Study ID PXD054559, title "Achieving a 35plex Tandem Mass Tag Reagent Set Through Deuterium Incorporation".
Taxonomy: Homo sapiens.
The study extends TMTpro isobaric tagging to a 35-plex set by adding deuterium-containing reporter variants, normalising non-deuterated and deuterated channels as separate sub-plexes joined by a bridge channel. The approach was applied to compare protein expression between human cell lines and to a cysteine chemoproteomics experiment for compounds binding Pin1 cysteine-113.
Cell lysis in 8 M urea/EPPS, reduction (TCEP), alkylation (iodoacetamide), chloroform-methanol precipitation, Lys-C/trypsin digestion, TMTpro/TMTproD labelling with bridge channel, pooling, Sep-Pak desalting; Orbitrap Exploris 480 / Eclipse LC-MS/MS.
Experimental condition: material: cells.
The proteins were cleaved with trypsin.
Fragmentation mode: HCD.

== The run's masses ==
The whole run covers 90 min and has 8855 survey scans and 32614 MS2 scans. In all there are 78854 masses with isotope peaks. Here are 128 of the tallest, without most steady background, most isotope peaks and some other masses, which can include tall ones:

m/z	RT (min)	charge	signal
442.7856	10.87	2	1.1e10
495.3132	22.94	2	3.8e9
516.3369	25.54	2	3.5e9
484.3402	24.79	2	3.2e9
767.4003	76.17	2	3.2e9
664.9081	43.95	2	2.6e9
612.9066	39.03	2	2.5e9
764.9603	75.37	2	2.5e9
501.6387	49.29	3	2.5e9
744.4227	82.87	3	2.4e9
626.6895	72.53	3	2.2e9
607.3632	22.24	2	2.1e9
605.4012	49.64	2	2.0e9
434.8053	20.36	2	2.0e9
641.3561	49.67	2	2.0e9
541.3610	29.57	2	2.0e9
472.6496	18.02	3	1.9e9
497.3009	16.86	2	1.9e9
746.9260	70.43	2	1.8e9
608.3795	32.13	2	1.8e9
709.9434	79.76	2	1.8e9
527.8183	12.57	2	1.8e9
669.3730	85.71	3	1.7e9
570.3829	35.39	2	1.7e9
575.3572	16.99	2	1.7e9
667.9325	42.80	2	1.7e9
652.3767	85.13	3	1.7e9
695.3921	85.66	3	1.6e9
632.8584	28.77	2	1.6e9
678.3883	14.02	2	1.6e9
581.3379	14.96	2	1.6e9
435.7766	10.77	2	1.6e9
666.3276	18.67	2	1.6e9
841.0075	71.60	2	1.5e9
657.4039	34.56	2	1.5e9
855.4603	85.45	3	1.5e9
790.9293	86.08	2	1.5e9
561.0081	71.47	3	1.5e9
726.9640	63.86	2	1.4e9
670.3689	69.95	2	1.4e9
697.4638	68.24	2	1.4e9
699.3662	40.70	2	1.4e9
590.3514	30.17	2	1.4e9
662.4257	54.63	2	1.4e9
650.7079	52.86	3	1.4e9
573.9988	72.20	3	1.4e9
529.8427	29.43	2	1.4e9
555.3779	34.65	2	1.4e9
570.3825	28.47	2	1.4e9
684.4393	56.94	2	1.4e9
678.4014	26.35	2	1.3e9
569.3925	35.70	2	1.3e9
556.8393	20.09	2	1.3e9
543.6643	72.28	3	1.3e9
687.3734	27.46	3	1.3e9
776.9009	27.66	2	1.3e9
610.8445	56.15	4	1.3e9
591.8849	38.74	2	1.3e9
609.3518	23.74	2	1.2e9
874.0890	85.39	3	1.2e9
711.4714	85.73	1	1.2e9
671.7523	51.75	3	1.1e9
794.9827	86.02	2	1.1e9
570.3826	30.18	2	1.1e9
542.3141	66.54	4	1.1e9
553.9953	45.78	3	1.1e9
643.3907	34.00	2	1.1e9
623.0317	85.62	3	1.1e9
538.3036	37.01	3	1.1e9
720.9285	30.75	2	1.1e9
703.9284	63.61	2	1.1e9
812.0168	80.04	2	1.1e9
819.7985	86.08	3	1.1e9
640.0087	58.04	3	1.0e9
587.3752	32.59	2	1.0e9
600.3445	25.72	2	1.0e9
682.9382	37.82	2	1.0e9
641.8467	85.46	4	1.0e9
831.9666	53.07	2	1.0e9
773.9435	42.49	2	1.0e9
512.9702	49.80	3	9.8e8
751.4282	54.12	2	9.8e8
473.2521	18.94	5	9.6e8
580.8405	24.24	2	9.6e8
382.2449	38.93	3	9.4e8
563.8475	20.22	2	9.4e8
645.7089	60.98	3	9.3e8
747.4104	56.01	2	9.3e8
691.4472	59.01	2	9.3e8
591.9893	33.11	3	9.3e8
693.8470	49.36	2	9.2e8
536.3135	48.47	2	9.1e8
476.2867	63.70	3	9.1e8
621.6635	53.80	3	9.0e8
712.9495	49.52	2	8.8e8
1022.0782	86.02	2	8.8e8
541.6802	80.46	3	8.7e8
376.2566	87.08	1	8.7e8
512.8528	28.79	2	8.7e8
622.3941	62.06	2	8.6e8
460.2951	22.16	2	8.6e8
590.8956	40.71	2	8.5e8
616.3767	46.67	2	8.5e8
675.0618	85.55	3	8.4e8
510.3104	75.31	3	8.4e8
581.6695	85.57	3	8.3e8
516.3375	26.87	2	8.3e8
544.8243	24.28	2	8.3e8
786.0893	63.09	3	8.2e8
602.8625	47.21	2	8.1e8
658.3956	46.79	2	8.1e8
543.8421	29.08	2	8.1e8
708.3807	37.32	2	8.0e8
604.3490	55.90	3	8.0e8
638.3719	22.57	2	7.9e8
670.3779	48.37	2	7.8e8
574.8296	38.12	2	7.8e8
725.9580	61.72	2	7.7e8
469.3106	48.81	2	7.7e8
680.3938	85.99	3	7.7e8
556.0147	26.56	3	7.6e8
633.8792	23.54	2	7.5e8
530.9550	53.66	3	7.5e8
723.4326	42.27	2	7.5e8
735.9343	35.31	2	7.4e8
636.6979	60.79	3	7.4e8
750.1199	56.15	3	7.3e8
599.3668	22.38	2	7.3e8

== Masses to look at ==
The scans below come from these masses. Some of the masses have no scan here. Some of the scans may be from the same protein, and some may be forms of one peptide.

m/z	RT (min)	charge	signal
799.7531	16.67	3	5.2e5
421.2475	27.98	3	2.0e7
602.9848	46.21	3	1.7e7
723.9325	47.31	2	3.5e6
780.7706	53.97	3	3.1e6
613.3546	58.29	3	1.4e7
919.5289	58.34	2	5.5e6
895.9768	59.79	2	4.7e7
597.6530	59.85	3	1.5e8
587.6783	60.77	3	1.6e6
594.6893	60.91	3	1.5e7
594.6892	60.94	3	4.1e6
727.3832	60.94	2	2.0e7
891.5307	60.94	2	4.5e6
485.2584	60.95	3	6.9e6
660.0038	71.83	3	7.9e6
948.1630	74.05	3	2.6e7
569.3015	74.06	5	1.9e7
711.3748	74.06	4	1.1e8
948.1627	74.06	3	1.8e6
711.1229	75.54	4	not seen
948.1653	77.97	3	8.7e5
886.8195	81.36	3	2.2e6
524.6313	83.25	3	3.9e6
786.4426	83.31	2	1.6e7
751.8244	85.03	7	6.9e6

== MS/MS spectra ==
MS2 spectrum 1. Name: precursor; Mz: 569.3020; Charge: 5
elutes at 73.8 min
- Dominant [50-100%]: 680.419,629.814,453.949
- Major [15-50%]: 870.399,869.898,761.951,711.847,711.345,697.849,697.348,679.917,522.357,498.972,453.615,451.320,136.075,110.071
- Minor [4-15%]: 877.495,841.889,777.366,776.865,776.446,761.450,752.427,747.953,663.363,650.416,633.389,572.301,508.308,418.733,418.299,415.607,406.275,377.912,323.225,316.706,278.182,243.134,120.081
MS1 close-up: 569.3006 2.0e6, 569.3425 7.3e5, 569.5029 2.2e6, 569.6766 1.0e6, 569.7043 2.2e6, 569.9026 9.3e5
Candidate peptides:
1. (+304.21)-GATELTHEDYMEGILEVQAK(+304.21) [0.99]
From: 26S proteasome regulatory subunit 6A (PSMC3, P17980)
Interpreted peaks: immonium H 110.071; immonium Y 136.075; y1 451.320; y2 522.357; b8++ 572.301; b9++ 629.814; y3-NH3 633.389; y3 650.416; b4 663.363; b10++ 711.345; b10++ M+1 711.847; b5 776.446; b11++ 776.865; b11++ M+1 777.366; b13++ 869.898; b13++ M+1 870.399; b6 877.495

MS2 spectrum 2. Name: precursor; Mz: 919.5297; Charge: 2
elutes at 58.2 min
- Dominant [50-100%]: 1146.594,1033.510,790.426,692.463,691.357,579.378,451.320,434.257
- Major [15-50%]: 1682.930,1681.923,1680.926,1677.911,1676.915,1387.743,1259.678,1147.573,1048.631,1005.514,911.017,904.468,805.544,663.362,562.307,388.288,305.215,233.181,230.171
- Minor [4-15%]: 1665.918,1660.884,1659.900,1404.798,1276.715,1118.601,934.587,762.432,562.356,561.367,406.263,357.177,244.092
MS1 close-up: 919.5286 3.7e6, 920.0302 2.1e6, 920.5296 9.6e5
Candidate peptides:
1. (+304.21)-EQEVNELLQK(+304.21) [0.99]
From: Ankycorbin (RAI14, Q9P0K7)
Interpreted peaks: int. NE 244.092; intact tag 305.215; int. QEV 357.177; a1 406.263; b1 434.257; y1 451.320; y2-H2O 561.367; y2-NH3 562.356; y2 579.378; a3 663.362; b3 691.357; y3 692.463; a4 762.432; b4 790.426; y4 805.544; b5 904.468; prec-NH3++ 911.017; y5 934.587; a6 1005.514; b6 1033.510; y6 1048.631; a7 1118.601; b7 1146.594; b8 1259.678; b9 1387.743; y9 1404.798

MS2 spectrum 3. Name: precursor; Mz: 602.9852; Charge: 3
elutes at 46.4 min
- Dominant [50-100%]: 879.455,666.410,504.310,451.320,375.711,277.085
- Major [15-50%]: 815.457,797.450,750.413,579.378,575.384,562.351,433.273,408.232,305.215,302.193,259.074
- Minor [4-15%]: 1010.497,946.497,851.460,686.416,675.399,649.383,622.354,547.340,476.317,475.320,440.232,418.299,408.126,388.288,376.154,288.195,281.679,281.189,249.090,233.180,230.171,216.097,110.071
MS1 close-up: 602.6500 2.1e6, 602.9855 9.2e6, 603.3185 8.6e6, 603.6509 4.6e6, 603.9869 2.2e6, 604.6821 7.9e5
Candidate peptides:
1. (+304.21)-QAVM(+15.99)EMMSQK(+304.21) [0.99]
From: Prefoldin subunit 5 (PFDN5, Q99471)
Interpreted peaks: int. SQ 216.097; int. M(+15.99)E-CO 249.090; int. M(+15.99)E-H2O 259.074; int. M(+15.99)E 277.085; y2-NH3++ 281.679; intact tag 305.215; int. VM(+15.99)E 376.154; int. M(+15.99)EM 408.126; b1 433.273; y1 451.320; a2 476.317; b2 504.310; y2-NH3 562.351; a3 575.384; y2 579.378; y3-NH3 649.383; y3 666.410; b4-CH4SO 686.416; b4 750.413; y4 797.450; b5-CH4SO 815.457; a5 851.460; b5 879.455; b6-CH4SO 946.497; b6 1010.497

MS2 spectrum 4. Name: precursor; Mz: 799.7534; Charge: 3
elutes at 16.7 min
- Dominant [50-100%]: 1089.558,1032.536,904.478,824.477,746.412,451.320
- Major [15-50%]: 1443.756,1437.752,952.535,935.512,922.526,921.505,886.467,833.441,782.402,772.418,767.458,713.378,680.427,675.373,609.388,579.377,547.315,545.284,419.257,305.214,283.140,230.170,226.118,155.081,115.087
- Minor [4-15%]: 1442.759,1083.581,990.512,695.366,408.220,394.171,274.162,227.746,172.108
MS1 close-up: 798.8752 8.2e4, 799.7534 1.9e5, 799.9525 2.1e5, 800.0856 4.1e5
Candidate peptides:
1. (+304.21)-NQQASAQGPQMQGSTQK(+304.21) [0.99]
From: Polyhomeotic-like protein 1 (PHC1, P78364)
Interpreted peaks: int. GP 155.081; int. PQ 226.118; int. QGP 283.140; intact tag 305.214; b1 419.257; y1 451.320; b2 547.315; y2 579.377; b3 675.373; y3 680.427; b4 746.412; y4 767.458; y5 824.477; b5 833.441; b6-H2O 886.467; b6 904.478; y6-NH3 935.512; y6 952.535; b7 1032.536; y7 1083.581; b8 1089.558

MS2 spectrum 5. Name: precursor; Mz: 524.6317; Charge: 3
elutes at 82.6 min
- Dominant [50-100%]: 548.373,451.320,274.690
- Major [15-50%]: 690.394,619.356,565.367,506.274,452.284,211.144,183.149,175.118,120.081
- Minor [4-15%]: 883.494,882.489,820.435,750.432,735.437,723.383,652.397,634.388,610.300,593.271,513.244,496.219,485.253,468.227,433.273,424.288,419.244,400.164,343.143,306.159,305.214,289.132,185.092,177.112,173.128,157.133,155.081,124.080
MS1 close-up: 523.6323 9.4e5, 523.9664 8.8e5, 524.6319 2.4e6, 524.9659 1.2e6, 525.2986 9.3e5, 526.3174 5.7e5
Candidate peptides:
1. (+304.21)-FLSTEAISIMR [0.99]
From: Serine/threonine-protein kinase N2 (PKN2, Q16513)
Interpreted peaks: immonium F 120.081; y1 175.118; y2-NH3 289.132; intact tag 305.214; y2 306.159; y3 419.244; a1 424.288; b1 452.284; y4 506.274; b2 565.367; y5 619.356; b3-H2O 634.388; b3 652.397; y6 690.394; b4-H2O 735.437; b5 882.489

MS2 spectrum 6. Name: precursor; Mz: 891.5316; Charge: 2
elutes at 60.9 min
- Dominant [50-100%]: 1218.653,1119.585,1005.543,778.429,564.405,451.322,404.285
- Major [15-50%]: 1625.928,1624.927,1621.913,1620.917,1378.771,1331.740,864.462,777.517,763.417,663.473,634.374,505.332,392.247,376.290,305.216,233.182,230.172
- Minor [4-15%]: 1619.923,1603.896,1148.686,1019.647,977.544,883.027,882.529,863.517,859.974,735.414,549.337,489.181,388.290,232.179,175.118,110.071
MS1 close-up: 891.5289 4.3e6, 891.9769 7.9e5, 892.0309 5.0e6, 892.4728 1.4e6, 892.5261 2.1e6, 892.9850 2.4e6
Candidate peptides:
1. (+304.21)-VTEEEINVLK(+304.21) [0.99]
From: Ankycorbin (RAI14, Q9P0K7)
Interpreted peaks: intact tag 305.216; a1 376.290; b1 404.285; y1 451.322; int. TEEE 489.181; b2 505.332; y2 564.405; b3 634.374; y3 663.473; b4 763.417; y4 777.517; prec-H2O++ 882.529; prec-H2O++ M+1 883.027; a6 977.544; b6 1005.543; y6 1019.647; b7 1119.585; y7 1148.686; b8 1218.653; b9 1331.740; y9 1378.771

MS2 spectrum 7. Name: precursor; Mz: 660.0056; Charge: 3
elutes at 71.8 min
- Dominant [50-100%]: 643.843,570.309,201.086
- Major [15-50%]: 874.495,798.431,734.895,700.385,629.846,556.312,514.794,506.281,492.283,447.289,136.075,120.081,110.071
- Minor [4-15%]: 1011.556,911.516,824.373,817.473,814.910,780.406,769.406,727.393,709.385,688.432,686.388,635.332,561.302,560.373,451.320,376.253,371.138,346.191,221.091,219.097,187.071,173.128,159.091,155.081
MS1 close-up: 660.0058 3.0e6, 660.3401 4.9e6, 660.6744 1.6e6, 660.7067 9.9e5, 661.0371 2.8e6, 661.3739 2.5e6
Candidate peptides:
1. (+304.21)-AALQEGHQFLC(+57.02)SIEA [0.99]
From: Bis(5'-nucleosyl)-tetraphosphatase [asymmetrical] (NUDT2, P50583)
Interpreted peaks: immonium H 110.071; immonium F 120.081; int. EG 187.071; y2-H2O 201.086; y2 219.097; b1 376.253; b2 447.289; b7++ 506.281; b3 560.373; b8-H2O++ 561.302; b8++ 570.309; b9-NH3++ 635.332; b9++ 643.843; b4 688.432; b10++ 700.385; b11++ 780.406; b12-H2O++ 814.910; b5 817.473; b6 874.495; b7 1011.556

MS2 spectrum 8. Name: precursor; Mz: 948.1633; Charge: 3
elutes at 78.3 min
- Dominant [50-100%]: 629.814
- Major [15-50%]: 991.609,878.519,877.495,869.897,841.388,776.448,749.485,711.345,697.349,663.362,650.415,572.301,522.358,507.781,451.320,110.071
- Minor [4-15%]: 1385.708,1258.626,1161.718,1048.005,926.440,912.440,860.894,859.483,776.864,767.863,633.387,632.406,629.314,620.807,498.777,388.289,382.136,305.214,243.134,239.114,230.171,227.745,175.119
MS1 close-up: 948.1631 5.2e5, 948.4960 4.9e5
Same neutral mass as scan 1, at another charge, but 4 min later. Recurring here: that scan's b8++, b9++, b10++, b11++, b13++, y1, y2 and y3.
Candidate peptides:
1. (+304.21)-GATELTHEDYMEGILEVQAK(+304.21) [0.99]
From: 26S proteasome regulatory subunit 6A (PSMC3, P17980)
Interpreted peaks: immonium H 110.071; int. TH 239.114; int. EL 243.134; intact tag 305.214; int. HED 382.136; y1 451.320; b7-H2O++ 498.777; b7++ 507.781; y2 522.358; b8++ 572.301; b9-H2O++ 620.807; b9++ 629.814; y3-H2O 632.406; y3-NH3 633.387; y3 650.415; b4 663.362; b10++ 711.345; y4 749.485; b11-H2O++ 767.863; b5 776.448; b11++ 776.864; b12++ 841.388; b6-H2O 859.483; b13-H2O++ 860.894; b13++ 869.897; b6 877.495; y5 878.519; b14++ 926.440; y6 991.609; y8 1161.718; b9 1258.626

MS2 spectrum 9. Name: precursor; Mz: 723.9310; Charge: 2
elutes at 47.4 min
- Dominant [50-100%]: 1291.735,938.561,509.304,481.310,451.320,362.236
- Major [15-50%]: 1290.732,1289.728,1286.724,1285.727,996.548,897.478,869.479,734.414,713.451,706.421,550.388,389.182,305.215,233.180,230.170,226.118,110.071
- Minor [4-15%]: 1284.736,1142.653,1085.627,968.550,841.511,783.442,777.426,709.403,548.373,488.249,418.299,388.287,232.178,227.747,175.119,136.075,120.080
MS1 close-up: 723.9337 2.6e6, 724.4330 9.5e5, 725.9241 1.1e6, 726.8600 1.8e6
Candidate peptides:
1. (+304.21)-GFPQYVK(+304.21) [0.99]
From: Origin recognition complex subunit 4 (ORC4, O43929)
Interpreted peaks: immonium F 120.080; immonium Y 136.075; int. PQ 226.118; intact tag 305.215; b1 362.236; int. PQY 389.182; y1 451.320; a2 481.310; int. PQYV 488.249; b2 509.304; y2 550.388; a4 706.421; y3 713.451; b4 734.414; y4 841.511; a5 869.479; b5 897.478; y5 938.561; a6 968.550; b6 996.548; y6 1085.627

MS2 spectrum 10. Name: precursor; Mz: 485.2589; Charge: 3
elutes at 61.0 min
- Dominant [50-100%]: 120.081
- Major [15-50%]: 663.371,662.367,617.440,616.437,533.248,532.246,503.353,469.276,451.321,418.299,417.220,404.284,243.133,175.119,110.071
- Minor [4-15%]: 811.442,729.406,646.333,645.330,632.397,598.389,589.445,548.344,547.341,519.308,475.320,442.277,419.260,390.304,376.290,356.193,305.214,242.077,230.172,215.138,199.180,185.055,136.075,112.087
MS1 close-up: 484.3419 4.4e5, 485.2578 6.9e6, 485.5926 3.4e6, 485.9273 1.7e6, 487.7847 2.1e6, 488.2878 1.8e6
Candidate peptides:
1. (+304.21)-LEDFLDNQR [0.99]
From: Serine/threonine-protein kinase N2 (PKN2, Q16513)
Interpreted peaks: immonium R-NH3 112.087; immonium F 120.081; y1 175.119; intact tag 305.214; a1 390.304; y3 417.220; b1 418.299; y4 532.246; b2 547.341; y5 645.330; b3 662.367

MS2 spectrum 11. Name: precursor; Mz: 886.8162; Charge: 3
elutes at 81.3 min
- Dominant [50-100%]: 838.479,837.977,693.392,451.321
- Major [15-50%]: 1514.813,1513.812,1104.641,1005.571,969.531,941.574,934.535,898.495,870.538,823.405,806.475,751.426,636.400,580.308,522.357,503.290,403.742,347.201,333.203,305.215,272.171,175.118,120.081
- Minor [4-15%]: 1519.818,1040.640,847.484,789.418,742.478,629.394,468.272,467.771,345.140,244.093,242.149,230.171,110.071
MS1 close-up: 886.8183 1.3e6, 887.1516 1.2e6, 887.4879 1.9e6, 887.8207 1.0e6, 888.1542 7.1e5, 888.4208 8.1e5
Candidate peptides:
1. (+304.21)-M(+15.99)QILQAVQTNELAFDNAK(+304.21) [0.99]
From: Serine/threonine-protein kinase N2 (PKN2, Q16513)
Interpreted peaks: immonium F 120.081; int. QI 242.149; int. NE 244.093; intact tag 305.215; int. TNE 345.140; y1 451.321; y2 522.357; b2 580.308; b3-CH4SO 629.394; y3 636.400; b3 693.392; b4-CH4SO 742.478; y4 751.426; b4 806.475; b5-CH4SO 870.538; y5 898.495; b5 934.535; b6-CH4SO 941.574; y6 969.531; b6 1005.571; b7-CH4SO 1040.640; b7 1104.641

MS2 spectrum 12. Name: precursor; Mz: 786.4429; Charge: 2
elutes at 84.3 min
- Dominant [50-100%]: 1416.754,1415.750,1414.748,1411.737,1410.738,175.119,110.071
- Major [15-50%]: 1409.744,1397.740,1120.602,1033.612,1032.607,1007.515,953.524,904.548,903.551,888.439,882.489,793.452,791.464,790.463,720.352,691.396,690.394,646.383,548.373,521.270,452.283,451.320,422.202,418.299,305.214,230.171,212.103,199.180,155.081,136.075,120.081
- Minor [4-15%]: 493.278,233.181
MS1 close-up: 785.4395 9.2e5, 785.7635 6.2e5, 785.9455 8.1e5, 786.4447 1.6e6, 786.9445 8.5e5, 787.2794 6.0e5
Same neutral mass as scan 5, at another charge, but 2 min later. Shared peaks include that scan's b1, b5, y1 and y6.
Candidate peptides:
1. (+304.21)-FLSTEAISIMR [0.99]
From: Serine/threonine-protein kinase N2 (PKN2, Q16513)
Interpreted peaks: immonium F 120.081; y1 175.119; intact tag 305.214; b1 452.283; y6 690.394; b5 882.489; b6 953.524; y9 1007.515; y10 1120.602

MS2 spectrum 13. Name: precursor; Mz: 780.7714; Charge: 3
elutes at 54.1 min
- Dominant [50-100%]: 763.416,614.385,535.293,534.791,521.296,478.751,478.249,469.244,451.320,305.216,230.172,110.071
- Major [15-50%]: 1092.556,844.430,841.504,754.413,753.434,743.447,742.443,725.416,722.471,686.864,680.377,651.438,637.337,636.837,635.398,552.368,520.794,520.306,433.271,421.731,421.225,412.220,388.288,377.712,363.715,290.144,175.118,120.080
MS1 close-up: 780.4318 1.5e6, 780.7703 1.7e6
Candidate peptides:
1. (+304.21)-QSPHSNLFGVQVQYK(+304.21) [0.99]
From: Origin recognition complex subunit 4 (ORC4, O43929)
Interpreted peaks: immonium H 110.071; immonium F 120.080; intact tag 305.216; b4++ 377.712; b5-H2O++ 412.220; b5++ 421.225; b1 433.271; y1 451.320; b6-H2O++ 469.244; b6++ 478.249; b6++ M+1 478.751; b2 520.306; b7++ 534.791; b7++ M+1 535.293; y2 614.385; b9++ 636.837; y3-NH3 725.416; y3 742.443; b4 754.413; y4 841.504

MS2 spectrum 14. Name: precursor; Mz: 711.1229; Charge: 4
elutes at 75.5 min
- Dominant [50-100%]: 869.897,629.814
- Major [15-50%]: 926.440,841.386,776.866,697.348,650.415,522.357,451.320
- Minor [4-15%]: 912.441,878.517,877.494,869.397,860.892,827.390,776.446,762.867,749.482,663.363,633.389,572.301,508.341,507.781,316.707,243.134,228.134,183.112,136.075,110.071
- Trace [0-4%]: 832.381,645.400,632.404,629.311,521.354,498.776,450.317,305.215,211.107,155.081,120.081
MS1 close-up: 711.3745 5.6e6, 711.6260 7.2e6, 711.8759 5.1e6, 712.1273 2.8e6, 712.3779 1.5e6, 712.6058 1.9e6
Candidate peptides: not identified

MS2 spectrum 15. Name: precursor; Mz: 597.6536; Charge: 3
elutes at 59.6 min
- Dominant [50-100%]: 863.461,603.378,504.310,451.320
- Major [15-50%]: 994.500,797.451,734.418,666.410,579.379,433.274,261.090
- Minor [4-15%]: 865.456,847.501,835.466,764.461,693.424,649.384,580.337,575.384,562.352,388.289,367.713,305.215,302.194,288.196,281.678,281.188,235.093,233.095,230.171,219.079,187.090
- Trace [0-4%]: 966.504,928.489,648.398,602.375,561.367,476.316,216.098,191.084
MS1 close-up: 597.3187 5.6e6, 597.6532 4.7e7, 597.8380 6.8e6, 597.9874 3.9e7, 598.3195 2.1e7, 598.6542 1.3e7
Relative to scan 3, the neutral mass is about 15.99 Da lighter. Recurring here: that scan's b1, b2, y1, y2, y3 and y4. Moved by the same mass: that scan's b4 to 734.418, b5 to 863.461, b6 to 994.500.
Candidate peptides:
1. (+304.21)-QAVMEMMSQK(+304.21) [0.99]
From: Prefoldin subunit 5 (PFDN5, Q99471)
Interpreted peaks: int. MS-CO 191.084; int. SQ 216.098; int. MS 219.079; int. ME-CO 233.095; int. ME 261.090; y2-NH3++ 281.678; intact tag 305.215; b1 433.274; y1 451.320; a2 476.316; b2 504.310; y2-H2O 561.367; y2-NH3 562.352; a3 575.384; y2 579.379; b3 603.378; y3-H2O 648.398; y3-NH3 649.384; y3 666.410; b4 734.418; y4 797.451; a5 835.466; b5 863.461; y5 928.489; a6 966.504; b6 994.500

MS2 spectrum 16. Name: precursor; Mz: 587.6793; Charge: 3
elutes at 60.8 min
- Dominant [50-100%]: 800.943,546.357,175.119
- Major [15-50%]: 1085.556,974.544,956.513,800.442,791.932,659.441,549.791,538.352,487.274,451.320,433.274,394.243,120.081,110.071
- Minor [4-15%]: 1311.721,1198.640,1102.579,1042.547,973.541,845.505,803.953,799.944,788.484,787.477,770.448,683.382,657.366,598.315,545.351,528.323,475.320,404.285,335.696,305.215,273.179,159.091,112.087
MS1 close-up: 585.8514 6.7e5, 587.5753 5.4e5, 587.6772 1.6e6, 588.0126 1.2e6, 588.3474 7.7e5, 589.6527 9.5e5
Candidate peptides:
1. (+304.21)-QLLEGELETLRR [0.99]
From: Periplakin (PPL, O60437)
Interpreted peaks: immonium R-NH3 112.087; y1 175.119; y4++ 273.179; intact tag 305.215; y6++ 394.243; b1 433.274; y8++ 487.274; y4-NH3 528.323; y4 545.351; b2 546.357; y5-NH3 657.366; b3 659.441; y6-NH3 770.448; y6 787.477; b4 788.484; b5 845.505; y8-NH3 956.513; y8 973.541; b6 974.544; y9-NH3 1085.556; y9 1102.579; y11-NH3 1311.721

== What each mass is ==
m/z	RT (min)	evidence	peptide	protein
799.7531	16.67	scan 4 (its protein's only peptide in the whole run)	(+304.21)-NQQASAQGPQMQGSTQK(+304.21)	PHC1 (rests on one peptide)
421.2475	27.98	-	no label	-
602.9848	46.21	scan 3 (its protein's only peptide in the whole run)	(+304.21)-QAVM(+15.99)EMMSQK(+304.21)	PFDN5 (rests on one peptide)
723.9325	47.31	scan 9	(+304.21)-GFPQYVK(+304.21)	ORC4
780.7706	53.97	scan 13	(+304.21)-QSPHSNLFGVQVQYK(+304.21)	ORC4
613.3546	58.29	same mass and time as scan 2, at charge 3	(+304.21)-EQEVNELLQK(+304.21)	RAI14
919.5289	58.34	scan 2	(+304.21)-EQEVNELLQK(+304.21)	RAI14
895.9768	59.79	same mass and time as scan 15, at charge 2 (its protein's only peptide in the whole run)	(+304.21)-QAVMEMMSQK(+304.21)	PFDN5 (rests on one peptide)
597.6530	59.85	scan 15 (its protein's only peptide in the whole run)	(+304.21)-QAVMEMMSQK(+304.21)	PFDN5 (rests on one peptide)
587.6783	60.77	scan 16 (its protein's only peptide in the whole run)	(+304.21)-QLLEGELETLRR	PPL (rests on one peptide)
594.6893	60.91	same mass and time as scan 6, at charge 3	(+304.21)-VTEEEINVLK(+304.21)	RAI14
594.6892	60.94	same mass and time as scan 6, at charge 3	(+304.21)-VTEEEINVLK(+304.21)	RAI14
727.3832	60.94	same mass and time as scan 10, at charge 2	(+304.21)-LEDFLDNQR	PKN2
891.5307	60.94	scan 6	(+304.21)-VTEEEINVLK(+304.21)	RAI14
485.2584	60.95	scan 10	(+304.21)-LEDFLDNQR	PKN2
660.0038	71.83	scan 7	(+304.21)-AALQEGHQFLC(+57.02)SIEA	NUDT2
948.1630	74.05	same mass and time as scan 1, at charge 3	(+304.21)-GATELTHEDYMEGILEVQAK(+304.21)	PSMC3
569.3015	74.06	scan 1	(+304.21)-GATELTHEDYMEGILEVQAK(+304.21)	PSMC3
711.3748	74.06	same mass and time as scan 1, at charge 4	(+304.21)-GATELTHEDYMEGILEVQAK(+304.21)	PSMC3
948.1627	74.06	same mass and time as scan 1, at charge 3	(+304.21)-GATELTHEDYMEGILEVQAK(+304.21)	PSMC3
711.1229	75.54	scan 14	no label	-
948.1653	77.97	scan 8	(+304.21)-GATELTHEDYMEGILEVQAK(+304.21)	PSMC3
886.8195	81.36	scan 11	(+304.21)-M(+15.99)QILQAVQTNELAFDNAK(+304.21)	PKN2
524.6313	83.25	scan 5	(+304.21)-FLSTEAISIMR	PKN2
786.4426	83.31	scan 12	(+304.21)-FLSTEAISIMR	PKN2
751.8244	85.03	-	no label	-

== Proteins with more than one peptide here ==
- Scans 2 and 6: 2 peptides of Ankycorbin (RAI14, Q9P0K7). These scans cover residues 527-536 and 846-855 of its 980 residues.
- Scans 5, 10, 11 and 12: 3 peptides of Serine/threonine-protein kinase N2 (PKN2, Q16513). These scans cover residues 192-209, 451-459 and 879-889 of its 984 residues.
- Scans 9 and 13: 2 peptides of Origin recognition complex subunit 4 (ORC4, O43929). These scans cover residues 31-45 and 222-228 of its 436 residues.